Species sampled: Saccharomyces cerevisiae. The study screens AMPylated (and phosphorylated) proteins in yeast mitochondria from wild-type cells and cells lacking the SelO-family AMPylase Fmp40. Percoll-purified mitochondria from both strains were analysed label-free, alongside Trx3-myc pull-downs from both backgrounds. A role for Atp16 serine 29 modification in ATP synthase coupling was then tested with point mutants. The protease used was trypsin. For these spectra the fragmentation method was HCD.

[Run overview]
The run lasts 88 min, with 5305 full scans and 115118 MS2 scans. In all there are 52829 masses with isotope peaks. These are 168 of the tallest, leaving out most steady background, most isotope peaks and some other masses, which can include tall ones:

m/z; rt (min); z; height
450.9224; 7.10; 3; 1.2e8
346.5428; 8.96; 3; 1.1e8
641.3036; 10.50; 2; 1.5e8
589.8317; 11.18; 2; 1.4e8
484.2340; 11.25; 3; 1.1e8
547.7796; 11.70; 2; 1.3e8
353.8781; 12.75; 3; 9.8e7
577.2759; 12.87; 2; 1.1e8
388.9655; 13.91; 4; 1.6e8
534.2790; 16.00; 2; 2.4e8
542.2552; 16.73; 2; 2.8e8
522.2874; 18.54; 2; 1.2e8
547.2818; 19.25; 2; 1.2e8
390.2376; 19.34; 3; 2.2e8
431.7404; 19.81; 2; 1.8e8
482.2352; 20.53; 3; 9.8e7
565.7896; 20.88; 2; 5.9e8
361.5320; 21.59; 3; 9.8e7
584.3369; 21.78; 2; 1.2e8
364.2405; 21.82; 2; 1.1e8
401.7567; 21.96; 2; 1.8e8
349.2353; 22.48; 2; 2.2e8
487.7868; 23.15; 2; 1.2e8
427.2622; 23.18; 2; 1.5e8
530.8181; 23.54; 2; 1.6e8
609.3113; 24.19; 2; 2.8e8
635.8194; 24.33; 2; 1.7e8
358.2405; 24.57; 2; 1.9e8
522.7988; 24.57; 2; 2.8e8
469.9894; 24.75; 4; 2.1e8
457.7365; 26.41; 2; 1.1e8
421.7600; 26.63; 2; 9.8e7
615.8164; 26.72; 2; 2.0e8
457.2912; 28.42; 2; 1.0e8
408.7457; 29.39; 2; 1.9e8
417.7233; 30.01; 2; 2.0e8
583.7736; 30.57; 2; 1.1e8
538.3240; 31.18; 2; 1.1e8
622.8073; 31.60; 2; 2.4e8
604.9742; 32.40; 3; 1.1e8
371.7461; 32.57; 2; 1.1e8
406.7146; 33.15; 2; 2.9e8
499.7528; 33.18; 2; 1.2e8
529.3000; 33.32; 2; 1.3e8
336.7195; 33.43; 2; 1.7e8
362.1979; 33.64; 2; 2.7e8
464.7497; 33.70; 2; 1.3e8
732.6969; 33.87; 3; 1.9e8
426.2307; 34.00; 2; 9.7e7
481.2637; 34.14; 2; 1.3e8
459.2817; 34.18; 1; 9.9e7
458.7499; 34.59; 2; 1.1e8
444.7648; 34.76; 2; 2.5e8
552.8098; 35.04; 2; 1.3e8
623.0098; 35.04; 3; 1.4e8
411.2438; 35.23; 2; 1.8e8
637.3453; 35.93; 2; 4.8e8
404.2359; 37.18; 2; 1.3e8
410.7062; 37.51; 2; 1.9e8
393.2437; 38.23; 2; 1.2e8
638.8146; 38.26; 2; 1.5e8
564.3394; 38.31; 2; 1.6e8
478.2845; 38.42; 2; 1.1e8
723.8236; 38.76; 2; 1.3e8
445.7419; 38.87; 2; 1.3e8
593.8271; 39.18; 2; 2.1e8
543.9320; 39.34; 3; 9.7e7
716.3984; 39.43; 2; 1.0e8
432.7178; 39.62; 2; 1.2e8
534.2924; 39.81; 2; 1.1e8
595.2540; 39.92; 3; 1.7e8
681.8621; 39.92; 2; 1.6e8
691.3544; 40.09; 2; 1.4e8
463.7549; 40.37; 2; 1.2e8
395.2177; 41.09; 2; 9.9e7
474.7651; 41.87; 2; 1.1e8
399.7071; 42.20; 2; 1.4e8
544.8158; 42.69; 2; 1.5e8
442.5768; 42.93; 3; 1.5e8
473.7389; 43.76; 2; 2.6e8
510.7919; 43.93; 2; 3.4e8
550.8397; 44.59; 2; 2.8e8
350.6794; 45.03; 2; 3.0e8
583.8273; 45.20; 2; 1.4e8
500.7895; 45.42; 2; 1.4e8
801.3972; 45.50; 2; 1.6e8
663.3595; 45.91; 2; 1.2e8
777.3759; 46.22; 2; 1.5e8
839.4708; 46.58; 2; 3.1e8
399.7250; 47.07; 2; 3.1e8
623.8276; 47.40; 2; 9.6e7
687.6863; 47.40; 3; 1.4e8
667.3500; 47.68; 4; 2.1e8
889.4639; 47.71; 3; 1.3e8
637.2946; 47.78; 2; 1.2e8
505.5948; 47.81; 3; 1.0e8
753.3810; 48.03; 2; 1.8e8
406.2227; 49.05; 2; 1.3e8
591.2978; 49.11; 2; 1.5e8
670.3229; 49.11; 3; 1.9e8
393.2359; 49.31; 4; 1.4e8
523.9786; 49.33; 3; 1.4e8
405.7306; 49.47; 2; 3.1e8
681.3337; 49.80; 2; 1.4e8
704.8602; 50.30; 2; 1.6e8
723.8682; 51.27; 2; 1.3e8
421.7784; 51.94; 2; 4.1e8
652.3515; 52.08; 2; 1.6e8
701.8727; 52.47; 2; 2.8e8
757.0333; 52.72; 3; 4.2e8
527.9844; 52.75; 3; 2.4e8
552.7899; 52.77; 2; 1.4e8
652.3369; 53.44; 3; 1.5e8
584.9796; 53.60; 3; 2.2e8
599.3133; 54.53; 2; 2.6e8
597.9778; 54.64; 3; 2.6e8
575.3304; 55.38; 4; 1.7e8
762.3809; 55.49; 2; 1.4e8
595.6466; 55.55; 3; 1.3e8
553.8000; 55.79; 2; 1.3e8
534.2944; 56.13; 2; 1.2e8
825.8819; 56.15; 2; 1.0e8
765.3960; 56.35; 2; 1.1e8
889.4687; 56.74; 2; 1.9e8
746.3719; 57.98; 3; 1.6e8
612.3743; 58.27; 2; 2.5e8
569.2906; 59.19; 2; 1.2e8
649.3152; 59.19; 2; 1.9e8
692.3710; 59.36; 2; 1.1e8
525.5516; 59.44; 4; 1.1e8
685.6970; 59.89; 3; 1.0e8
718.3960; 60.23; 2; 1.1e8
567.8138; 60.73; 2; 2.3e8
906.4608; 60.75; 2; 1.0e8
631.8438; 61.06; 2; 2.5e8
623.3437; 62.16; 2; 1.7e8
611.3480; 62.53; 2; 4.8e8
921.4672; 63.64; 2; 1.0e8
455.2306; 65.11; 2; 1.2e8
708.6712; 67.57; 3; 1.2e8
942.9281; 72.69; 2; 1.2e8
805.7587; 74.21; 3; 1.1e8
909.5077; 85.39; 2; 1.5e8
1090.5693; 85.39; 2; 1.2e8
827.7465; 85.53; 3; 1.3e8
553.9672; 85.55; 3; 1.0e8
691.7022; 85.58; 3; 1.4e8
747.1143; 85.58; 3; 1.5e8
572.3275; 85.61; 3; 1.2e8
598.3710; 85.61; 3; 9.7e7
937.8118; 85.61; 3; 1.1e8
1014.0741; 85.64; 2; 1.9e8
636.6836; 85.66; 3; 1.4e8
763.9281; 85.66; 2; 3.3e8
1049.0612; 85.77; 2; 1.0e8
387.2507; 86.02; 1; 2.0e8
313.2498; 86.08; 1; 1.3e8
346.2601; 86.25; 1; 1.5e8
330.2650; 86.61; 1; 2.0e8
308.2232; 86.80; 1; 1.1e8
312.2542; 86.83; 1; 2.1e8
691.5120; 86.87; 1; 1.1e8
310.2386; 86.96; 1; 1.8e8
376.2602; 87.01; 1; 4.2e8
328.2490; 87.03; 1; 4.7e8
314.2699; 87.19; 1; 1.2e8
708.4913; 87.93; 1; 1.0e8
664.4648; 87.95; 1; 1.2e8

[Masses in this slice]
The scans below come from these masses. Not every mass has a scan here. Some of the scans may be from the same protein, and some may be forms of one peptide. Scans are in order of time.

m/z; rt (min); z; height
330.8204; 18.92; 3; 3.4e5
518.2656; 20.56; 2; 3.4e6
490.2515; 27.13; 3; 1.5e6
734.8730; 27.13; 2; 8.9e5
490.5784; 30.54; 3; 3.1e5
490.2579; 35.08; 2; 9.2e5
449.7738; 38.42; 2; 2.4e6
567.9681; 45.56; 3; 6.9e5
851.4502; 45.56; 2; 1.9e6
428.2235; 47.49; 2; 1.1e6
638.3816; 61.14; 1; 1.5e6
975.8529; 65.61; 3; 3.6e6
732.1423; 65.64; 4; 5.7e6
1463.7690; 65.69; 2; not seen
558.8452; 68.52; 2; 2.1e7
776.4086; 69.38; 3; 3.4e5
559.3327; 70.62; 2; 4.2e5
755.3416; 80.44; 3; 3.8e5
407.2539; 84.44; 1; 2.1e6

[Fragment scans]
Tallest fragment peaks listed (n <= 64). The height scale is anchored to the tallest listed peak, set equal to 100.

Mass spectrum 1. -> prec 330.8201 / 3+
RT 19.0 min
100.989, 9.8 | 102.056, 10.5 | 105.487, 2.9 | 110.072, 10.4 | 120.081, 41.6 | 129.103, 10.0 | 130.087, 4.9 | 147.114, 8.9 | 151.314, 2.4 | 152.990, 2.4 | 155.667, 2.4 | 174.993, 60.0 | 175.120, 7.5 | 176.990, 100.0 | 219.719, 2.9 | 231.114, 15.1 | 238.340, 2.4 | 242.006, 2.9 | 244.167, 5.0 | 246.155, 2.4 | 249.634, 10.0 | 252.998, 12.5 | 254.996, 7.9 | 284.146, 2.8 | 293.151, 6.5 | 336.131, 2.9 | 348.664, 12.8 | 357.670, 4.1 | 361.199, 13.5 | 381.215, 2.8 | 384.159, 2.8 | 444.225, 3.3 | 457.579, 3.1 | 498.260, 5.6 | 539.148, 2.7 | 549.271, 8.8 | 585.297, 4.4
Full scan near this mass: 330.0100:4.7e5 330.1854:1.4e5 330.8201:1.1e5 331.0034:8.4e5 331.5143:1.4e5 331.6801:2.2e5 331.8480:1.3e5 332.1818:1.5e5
Match: EFESHWR [99%]
Annotation: 102.056 (a1), 110.072 (imm. H), 120.081 (imm. F), 175.120 (y1), 249.634 (y3++), 284.146 (y4-H2O++), 293.151 (y4++), 348.664 (y5-H2O++), 357.670 (y5++), 361.199 (y2), 498.260 (y3), 585.297 (y4)

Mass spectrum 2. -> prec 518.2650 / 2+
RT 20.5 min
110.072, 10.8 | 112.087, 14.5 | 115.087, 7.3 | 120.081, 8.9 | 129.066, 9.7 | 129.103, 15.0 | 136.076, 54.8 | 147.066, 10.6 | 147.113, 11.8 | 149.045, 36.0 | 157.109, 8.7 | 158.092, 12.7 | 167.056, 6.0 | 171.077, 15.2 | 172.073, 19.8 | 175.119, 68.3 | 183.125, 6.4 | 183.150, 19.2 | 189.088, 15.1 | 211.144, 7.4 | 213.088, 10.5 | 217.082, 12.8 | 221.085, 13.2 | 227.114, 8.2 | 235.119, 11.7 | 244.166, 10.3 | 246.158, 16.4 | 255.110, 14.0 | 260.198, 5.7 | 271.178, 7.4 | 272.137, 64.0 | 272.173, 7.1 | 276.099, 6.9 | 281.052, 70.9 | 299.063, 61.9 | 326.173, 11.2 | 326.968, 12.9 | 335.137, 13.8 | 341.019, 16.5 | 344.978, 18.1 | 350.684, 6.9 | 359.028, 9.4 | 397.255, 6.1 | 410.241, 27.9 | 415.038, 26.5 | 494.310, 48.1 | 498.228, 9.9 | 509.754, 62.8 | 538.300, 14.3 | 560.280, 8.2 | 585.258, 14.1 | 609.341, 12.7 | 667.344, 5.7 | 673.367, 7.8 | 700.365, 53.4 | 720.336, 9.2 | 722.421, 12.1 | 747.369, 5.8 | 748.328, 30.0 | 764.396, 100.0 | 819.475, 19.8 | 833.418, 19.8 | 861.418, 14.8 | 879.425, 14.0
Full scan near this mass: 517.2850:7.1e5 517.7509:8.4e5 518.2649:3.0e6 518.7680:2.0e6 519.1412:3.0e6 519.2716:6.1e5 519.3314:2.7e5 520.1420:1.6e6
Match: RDPESYLR [99%]
Annotation: 112.087 (imm. R-NH3), 136.076 (imm. Y), 157.109 (y1-H2O), 158.092 (y1-NH3), 175.119 (y1), 255.110 (b2-NH3), 271.178 (y2-NH3), 272.137 (b2), 498.228 (b4), 509.754 (prec-NH3++), 538.300 (y4), 585.258 (b5), 667.344 (y5), 720.336 (a6), 747.369 (y6-NH3), 748.328 (b6), 764.396 (y6), 833.418 (a7), 861.418 (b7), 879.425 (y7)

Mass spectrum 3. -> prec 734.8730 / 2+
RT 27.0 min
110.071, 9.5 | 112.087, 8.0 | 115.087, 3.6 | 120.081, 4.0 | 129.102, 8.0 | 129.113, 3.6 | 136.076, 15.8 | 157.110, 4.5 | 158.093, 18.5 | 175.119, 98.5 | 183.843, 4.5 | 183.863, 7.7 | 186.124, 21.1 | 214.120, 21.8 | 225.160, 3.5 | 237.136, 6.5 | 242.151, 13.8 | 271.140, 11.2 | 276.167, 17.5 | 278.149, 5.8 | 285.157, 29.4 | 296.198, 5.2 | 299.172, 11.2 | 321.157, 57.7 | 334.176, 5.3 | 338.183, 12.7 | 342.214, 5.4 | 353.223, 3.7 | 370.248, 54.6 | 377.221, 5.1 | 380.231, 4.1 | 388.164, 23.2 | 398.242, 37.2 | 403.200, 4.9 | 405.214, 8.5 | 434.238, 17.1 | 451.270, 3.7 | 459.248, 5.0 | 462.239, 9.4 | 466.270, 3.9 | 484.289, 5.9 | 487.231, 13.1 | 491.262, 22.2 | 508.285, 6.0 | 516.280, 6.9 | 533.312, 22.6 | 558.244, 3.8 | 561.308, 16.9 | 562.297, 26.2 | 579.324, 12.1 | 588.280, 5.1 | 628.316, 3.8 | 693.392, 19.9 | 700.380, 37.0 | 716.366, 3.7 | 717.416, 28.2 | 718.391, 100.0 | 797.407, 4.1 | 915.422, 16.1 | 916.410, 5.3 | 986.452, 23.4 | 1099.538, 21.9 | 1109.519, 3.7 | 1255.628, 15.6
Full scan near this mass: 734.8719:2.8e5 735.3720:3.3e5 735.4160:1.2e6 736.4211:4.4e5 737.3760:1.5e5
Match: NVGVLAGNSVHMDR [99%]
Annotation: 110.071 (imm. H), 112.087 (imm. R-NH3), 129.113 (imm. R), 157.110 (y1-H2O), 158.093 (y1-NH3), 175.119 (y1), 186.124 (a2), 214.120 (b2), 242.151 (internal LAG), 271.140 (b3), 466.270 (b5-NH3), 558.244 (y4), 628.316 (y12++), 915.422 (y8), 986.452 (y9), 1099.538 (y10), 1255.628 (y12)

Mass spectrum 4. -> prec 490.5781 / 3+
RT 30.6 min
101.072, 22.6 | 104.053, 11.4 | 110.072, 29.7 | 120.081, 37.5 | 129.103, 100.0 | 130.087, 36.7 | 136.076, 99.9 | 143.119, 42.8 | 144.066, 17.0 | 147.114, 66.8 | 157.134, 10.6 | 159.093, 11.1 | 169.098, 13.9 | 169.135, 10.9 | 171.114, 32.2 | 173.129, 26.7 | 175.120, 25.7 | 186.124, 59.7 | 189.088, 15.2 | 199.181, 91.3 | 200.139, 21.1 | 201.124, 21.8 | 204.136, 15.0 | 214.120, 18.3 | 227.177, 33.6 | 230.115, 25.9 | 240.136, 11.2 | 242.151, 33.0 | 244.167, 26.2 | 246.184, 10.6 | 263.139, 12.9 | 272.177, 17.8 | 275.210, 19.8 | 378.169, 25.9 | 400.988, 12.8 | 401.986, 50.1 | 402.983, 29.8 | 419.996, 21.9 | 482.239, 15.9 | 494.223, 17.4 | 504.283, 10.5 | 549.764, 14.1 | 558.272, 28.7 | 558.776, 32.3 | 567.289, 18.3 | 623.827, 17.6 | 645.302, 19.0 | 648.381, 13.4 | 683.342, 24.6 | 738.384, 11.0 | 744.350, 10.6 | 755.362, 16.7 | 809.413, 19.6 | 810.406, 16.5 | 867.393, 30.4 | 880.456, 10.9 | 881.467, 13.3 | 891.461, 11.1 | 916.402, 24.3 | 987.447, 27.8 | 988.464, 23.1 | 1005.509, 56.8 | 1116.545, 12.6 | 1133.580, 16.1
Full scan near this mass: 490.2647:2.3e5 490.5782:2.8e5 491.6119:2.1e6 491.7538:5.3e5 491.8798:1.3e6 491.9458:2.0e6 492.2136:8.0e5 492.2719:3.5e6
Match: NVGVLAGN(+0.98)SVHMDR [40%]; alternatively none of these [60%]
Annotation: 104.053 (imm. M), 110.072 (imm. H), 175.120 (y1), 186.124 (a2), 214.120 (b2), 494.223 (y9++), 744.350 (y6), 916.402 (y8), 987.447 (y9)

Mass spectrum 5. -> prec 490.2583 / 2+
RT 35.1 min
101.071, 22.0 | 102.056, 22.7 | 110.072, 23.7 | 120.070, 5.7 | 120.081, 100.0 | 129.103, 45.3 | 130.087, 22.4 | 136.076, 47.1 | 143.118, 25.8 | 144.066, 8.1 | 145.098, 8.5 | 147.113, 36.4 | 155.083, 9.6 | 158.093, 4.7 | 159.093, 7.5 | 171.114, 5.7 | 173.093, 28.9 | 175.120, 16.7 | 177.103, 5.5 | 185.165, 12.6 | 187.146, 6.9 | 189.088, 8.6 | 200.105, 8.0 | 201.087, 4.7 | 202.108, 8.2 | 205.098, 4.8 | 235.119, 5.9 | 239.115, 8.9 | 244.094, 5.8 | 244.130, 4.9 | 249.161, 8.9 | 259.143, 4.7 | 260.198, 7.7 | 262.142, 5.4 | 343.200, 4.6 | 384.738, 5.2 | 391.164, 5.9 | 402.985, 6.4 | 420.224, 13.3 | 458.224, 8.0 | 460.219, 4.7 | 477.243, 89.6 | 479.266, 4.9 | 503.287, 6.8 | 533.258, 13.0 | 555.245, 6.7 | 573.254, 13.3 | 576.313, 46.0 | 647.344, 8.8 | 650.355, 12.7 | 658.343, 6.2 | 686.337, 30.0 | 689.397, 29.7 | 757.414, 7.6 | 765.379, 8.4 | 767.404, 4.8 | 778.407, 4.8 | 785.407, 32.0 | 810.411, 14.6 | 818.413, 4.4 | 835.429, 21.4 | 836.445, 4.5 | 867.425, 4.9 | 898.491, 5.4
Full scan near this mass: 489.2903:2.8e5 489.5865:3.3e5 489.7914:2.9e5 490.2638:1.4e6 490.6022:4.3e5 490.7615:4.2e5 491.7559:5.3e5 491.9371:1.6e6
Match: LTDFENLK [75%]; alternatively none of these [25%]
Annotation: 102.056 (imm. E), 120.081 (imm. F), 129.103 (y1-H2O), 130.087 (y1-NH3), 147.113 (y1), 187.146 (a2), 260.198 (y2), 391.164 (internal FEN), 477.243 (b4), 503.287 (y4), 650.355 (y5), 765.379 (y6)

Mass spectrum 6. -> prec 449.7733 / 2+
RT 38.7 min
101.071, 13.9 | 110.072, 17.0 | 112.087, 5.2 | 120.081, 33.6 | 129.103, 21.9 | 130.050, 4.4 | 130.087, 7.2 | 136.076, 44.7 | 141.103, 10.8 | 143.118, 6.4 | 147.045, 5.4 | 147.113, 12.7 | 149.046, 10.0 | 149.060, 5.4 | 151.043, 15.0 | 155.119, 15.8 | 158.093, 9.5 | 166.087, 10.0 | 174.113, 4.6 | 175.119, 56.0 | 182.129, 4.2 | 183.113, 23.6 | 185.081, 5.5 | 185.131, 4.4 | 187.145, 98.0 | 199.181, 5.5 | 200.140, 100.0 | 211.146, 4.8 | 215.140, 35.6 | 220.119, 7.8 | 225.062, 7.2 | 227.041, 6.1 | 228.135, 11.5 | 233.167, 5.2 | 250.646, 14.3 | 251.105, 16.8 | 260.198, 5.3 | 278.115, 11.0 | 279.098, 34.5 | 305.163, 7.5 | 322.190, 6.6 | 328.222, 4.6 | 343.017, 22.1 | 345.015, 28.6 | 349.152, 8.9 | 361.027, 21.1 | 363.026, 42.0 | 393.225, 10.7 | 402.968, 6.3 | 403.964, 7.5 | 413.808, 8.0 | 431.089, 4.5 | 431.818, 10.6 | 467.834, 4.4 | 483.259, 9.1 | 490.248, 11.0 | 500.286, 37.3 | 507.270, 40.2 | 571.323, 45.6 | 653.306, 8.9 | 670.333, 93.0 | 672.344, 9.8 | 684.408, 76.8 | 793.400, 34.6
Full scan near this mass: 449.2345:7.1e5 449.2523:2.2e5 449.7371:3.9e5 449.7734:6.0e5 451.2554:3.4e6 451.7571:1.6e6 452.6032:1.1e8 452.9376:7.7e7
Match: TLIAPLDR [95%]
Annotation: 112.087 (imm. R-NH3), 158.093 (y1-NH3), 175.119 (y1), 187.145 (a2), 215.140 (b2), 250.646 (y4++), 328.222 (b3), 483.259 (y4-NH3), 500.286 (y4), 571.323 (y5), 684.408 (y6)

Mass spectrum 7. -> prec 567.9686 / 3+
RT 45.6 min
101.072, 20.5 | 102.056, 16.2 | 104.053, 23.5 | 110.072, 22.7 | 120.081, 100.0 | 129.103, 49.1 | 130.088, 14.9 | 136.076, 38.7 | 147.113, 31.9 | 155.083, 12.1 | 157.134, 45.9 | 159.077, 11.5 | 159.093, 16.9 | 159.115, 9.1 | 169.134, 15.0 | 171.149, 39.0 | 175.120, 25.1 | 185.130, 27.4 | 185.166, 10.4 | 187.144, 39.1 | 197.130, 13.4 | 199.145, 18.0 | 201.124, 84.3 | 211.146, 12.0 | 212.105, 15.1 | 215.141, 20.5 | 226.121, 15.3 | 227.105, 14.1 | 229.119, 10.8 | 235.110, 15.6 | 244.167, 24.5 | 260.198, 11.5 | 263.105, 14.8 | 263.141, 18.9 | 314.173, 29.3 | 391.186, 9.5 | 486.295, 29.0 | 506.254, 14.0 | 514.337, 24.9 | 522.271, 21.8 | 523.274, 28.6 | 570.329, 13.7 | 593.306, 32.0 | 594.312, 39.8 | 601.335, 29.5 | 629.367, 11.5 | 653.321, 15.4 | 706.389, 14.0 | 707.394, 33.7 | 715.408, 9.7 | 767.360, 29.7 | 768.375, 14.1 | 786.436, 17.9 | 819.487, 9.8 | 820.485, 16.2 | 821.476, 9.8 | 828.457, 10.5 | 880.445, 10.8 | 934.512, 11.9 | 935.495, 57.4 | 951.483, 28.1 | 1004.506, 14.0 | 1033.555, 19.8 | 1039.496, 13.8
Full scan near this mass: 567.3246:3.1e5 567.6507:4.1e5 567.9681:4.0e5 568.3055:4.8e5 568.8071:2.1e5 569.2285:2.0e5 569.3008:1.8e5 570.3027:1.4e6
Match: TIQNLQSMAQTPELK [99%]
Annotation: 101.072 (imm. Q), 102.056 (imm. E), 104.053 (imm. M), 129.103 (y1-H2O), 130.088 (y1-NH3), 147.113 (y1), 187.144 (a2), 197.130 (b2-H2O), 215.141 (b2), 260.198 (y2), 486.295 (y4), 570.329 (b5), 715.408 (y6), 786.436 (y7), 1004.506 (y9)

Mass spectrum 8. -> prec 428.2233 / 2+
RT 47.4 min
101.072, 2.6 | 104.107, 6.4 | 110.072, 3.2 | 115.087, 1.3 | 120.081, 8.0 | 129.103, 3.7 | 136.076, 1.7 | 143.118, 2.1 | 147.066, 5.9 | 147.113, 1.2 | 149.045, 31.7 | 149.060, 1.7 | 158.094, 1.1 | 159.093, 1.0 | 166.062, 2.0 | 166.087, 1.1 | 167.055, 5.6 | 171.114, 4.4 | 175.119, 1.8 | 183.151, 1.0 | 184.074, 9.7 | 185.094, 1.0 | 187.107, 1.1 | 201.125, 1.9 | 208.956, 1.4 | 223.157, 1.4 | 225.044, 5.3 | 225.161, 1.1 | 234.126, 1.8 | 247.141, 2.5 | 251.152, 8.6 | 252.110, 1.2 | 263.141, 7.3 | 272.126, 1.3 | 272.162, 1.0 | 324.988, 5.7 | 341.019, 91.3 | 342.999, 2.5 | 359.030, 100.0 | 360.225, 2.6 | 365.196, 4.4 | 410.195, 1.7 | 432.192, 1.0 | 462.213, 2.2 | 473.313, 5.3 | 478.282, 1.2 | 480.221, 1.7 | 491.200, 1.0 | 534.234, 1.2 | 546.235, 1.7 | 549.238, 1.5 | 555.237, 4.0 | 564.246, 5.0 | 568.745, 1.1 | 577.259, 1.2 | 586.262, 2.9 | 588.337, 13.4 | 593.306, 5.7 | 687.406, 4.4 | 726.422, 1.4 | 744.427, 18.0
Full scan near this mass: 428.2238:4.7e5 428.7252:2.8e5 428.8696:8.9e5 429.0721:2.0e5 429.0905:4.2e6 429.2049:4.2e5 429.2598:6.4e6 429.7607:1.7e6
Match: LHNLDPF [60%]; alternatively none of these [40%]
Annotation: 110.072 (imm. H), 120.081 (imm. F), 166.087 (y1), 223.157 (a2), 251.152 (b2), 263.141 (y2), 365.196 (b3), 478.282 (b4), 593.306 (b5)

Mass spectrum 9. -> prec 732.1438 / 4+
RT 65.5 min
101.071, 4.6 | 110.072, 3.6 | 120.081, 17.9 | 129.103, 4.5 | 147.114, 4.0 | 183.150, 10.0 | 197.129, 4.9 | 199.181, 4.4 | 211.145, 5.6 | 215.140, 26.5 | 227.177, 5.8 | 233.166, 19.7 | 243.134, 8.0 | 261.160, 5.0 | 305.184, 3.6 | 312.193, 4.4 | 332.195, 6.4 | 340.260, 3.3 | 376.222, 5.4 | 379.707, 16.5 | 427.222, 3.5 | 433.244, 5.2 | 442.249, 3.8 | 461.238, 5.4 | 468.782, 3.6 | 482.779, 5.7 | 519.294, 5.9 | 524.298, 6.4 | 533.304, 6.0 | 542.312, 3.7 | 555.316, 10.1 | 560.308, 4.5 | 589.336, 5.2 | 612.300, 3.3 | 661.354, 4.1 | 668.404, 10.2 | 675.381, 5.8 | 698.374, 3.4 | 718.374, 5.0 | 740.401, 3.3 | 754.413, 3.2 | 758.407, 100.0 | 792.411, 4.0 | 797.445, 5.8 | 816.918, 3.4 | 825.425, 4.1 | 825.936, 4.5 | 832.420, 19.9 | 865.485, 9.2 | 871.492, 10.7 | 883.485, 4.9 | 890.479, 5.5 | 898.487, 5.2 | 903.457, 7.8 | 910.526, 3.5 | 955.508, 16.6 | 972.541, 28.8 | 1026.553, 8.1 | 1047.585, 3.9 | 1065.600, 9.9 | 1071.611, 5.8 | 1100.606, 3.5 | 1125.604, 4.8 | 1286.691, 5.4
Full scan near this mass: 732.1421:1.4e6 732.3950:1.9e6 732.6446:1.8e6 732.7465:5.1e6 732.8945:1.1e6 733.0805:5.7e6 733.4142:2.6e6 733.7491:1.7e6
Match: FIQGSLLDKEDLHSLVNIANENVASAK [90%]
Annotation: 101.071 (imm. Q), 110.072 (imm. H), 120.081 (imm. F), 129.103 (y1-H2O), 147.114 (y1), 233.166 (a2), 261.160 (b2), 305.184 (y3), 376.222 (y4), 589.336 (y6), 718.374 (y7), 792.411 (b14++), 832.420 (y8), 898.487 (b16++), 903.457 (y9), 955.508 (b17++), 1026.553 (y19++)
Probably mixed in: EIPITTAALGGTVTIPTVEGQK (3+, m/z 732.75): 243.134 (b2), 332.195 (y3), 461.238 (y4), 560.308 (y5), 661.354 (y6), 758.407 (y7), 797.445 (b8), 871.492 (y8), 910.526 (b9), 972.541 (y9), 1071.611 (y10)

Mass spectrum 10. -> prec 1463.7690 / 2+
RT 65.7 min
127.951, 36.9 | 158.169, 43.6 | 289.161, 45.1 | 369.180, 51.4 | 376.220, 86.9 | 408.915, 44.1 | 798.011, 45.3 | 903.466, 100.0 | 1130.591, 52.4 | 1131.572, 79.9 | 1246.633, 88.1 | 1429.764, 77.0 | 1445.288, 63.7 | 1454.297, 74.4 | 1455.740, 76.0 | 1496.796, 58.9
Match: FIQGSLLDKEDLHSLVNIANENVASAK as its M+1 isotope [55%]; alternatively none of these [45%]
Annotation: 376.220 (y4), 903.466 (y9), 1130.591 (y11), 1131.572 (y21-H2O++), 1246.633 (b11), 1429.764 (y14), 1454.297 (prec-H2O++), 1496.796 (b13)

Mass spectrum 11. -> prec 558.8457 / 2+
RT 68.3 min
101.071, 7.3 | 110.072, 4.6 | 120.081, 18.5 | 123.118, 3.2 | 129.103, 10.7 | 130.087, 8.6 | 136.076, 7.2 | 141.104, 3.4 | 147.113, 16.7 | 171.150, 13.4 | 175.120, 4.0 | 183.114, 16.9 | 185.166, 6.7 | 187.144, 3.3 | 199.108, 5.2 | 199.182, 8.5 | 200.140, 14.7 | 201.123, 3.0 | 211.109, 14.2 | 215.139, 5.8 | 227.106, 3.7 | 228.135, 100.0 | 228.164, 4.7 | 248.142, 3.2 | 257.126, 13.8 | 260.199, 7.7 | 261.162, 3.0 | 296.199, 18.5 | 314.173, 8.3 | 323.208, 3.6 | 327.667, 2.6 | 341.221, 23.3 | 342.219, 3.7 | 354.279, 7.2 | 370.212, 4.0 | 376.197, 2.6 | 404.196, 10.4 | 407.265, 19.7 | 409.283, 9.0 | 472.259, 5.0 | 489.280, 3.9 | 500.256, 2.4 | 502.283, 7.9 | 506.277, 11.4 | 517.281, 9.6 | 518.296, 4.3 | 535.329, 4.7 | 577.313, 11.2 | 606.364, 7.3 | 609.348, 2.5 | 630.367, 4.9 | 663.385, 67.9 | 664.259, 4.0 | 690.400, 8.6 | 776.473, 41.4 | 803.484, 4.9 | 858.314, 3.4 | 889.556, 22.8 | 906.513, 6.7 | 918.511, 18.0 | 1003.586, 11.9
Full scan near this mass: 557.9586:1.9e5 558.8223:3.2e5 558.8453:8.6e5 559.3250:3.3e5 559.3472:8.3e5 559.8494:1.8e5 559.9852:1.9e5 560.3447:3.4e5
Match: LNLLGAQFLK [99%]
Annotation: 101.071 (imm. Q), 120.081 (imm. F), 129.103 (y1-H2O), 130.087 (y1-NH3), 147.113 (y1), 200.140 (a2), 211.109 (b2-NH3), 228.135 (b2), 257.126 (internal GAQ), 260.199 (y2), 261.162 (internal FL), 323.208 (b3-H2O), 341.221 (b3), 370.212 (internal LGAQ), 404.196 (internal GAQF), 407.265 (y3), 518.296 (y4-NH3), 535.329 (y4), 606.364 (y5), 663.385 (y6), 776.473 (y7), 889.556 (y8), 1003.586 (y9)

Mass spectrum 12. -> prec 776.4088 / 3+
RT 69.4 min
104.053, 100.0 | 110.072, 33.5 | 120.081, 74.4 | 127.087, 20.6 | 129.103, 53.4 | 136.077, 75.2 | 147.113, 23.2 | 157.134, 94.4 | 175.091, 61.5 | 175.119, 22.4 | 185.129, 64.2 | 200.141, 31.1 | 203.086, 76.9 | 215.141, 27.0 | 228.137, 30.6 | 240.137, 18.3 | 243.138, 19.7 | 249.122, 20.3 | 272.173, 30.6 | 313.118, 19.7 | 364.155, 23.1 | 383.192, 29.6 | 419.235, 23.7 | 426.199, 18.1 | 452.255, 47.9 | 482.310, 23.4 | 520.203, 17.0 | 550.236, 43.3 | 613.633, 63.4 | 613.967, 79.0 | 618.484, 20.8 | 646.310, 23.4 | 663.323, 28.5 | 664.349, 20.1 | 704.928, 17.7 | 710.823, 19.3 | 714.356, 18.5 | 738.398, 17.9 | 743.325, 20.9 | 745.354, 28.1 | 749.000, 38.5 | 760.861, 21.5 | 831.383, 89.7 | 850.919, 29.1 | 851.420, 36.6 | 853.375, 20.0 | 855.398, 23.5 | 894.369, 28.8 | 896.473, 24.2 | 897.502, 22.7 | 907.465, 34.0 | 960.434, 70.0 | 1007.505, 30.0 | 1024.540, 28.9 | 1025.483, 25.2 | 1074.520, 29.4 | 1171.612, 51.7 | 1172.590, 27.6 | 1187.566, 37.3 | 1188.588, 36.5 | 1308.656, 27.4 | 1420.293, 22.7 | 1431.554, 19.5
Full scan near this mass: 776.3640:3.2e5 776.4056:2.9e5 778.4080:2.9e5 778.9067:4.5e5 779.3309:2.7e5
Match: ALESIIYQTHFQWNNPLPR [99%]
Annotation: 110.072 (imm. H), 120.081 (imm. F), 136.077 (imm. Y), 157.134 (a2), 175.119 (y1), 185.129 (b2), 272.173 (y2), 383.192 (b4-H2O), 482.310 (y4), 646.310 (y10-NH3++), 760.861 (y12-NH3++), 850.919 (y13++), 851.420 (y13++ M+1), 896.473 (y7), 907.465 (y14++), 1007.505 (y16++), 1024.540 (y8), 1171.612 (y9), 1308.656 (y10)

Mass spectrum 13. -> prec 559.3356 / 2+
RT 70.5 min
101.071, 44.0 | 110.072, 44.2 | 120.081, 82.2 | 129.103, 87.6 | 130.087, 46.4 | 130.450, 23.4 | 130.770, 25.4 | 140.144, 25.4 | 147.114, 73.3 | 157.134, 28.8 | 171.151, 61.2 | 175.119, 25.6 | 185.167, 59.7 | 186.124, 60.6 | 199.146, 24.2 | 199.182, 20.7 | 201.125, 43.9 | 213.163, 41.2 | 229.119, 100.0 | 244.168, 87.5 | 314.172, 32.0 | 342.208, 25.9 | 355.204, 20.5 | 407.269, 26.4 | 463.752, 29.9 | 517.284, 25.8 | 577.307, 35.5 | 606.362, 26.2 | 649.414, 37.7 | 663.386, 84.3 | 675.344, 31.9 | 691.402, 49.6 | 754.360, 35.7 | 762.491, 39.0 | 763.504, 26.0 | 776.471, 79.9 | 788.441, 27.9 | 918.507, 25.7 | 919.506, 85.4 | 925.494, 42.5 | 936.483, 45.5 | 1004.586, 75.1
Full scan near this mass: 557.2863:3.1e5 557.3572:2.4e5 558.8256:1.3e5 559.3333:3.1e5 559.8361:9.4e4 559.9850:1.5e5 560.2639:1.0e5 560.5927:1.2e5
Against scan 11, the neutral mass is about 0.98 Da heavier. The peaks in common include scan 11's y1, y3, y5, y6 and y7. Moved by the same mass: that scan's b2 to 229.119, b3 to 342.208, y9 to 1004.586.
Match: LN(+0.98)LLGAQFLK [99%]
Annotation: 101.071 (imm. Q), 120.081 (imm. F), 129.103 (y1-H2O), 130.087 (y1-NH3), 147.114 (y1), 201.125 (a2), 229.119 (b2), 342.208 (b3), 407.269 (y3), 606.362 (y5), 663.386 (y6), 776.471 (y7), 1004.586 (y9)

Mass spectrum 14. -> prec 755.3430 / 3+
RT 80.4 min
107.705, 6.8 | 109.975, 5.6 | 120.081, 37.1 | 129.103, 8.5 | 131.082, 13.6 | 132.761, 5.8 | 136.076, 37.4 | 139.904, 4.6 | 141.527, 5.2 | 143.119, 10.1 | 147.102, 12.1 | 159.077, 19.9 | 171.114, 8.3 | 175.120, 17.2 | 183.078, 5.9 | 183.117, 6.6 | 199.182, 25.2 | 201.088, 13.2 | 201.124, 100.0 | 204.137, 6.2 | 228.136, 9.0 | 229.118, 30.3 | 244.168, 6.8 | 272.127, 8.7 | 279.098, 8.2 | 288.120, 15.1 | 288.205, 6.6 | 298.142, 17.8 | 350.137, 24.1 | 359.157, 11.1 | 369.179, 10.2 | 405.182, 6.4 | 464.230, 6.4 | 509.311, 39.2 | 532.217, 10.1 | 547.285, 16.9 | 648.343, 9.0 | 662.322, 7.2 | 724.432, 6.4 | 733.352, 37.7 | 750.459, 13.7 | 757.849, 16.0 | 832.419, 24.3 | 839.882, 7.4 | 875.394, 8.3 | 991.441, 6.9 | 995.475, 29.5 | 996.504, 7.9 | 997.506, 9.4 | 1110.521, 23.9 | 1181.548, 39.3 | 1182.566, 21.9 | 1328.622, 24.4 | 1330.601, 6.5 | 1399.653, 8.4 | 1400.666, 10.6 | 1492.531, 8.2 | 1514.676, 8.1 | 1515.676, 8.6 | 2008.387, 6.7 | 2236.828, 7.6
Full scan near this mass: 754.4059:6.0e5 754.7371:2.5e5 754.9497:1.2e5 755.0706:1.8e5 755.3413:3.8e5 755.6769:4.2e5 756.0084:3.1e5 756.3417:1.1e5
Match: DLSAEAYDAFADYVADDEKR [99%]
Annotation: 120.081 (imm. F), 131.082 (internal SA-CO), 136.076 (imm. Y), 143.119 (internal VA-CO), 159.077 (internal SA), 171.114 (internal VA), 175.120 (y1), 183.078 (internal AE-H2O), 201.088 (internal AE), 201.124 (a2), 229.118 (b2), 272.127 (internal AEA), 279.098 (internal YD), 288.120 (internal SAE), 298.142 (b3-H2O), 350.137 (internal AYD), 359.157 (internal SAEA), 369.179 (b4-H2O), 405.182 (internal DAFA), 547.285 (y4), 662.322 (y5), 733.352 (y6), 757.849 (y13++), 832.419 (y7), 995.475 (y8), 1110.521 (y9), 1181.548 (y10), 1328.622 (y11), 1399.653 (y12), 1400.666 (y12 M+1), 1514.676 (y13), 1515.676 (y13 M+1)

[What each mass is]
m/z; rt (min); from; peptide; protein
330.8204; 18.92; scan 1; EFESHWR; LEU5
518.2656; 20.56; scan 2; RDPESYLR; MRPL15
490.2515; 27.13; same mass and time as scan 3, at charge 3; NVGVLAGNSVHMDR; REX2
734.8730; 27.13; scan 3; NVGVLAGNSVHMDR; REX2
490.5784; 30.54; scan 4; NVGVLAGN(+0.98)SVHMDR (only a guess); REX2, if the peptide is right
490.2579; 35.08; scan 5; LTDFENLK (uncertain); GAS5, if the peptide is right
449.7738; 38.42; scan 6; TLIAPLDR; LEU5
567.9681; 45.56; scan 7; TIQNLQSMAQTPELK; REX2
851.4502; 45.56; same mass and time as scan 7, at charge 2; TIQNLQSMAQTPELK; REX2
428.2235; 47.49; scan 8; LHNLDPF (uncertain); MRPL15, if the peptide is right
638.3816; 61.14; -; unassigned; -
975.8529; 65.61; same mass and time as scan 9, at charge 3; FIQGSLLDKEDLHSLVNIANENVASAK; MRPL15
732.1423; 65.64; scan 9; FIQGSLLDKEDLHSLVNIANENVASAK; MRPL15
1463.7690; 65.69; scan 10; FIQGSLLDKEDLHSLVNIANENVASAK as its M+1 isotope (uncertain); MRPL15, if the peptide is right
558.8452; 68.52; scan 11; LNLLGAQFLK; MRPL15
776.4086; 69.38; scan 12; ALESIIYQTHFQWNNPLPR; GEP5
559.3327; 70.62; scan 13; LN(+0.98)LLGAQFLK; MRPL15
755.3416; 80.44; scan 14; DLSAEAYDAFADYVADDEKR; MDM31
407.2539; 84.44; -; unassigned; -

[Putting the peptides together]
- Scans 1 and 6: 2 peptides of Mitochondrial carrier protein LEU5 (LEU5, P38702). These scans cover residues 49-56 and 128-134 of its 357 residues.
- Scans 2, 9, 11 and 13: 3 peptides of Large ribosomal subunit protein mL57 (MRPL15, P36523). These scans cover residues 43-50, 107-116 and 215-241 of its 253 residues. Scans 8 and 10 may belong here too.
- Scans 3 and 7: 2 peptides of Oligoribonuclease, mitochondrial (REX2, P54964). These scans cover residues 34-48 and 155-168 of its 269 residues. Scan 4 may belong here too.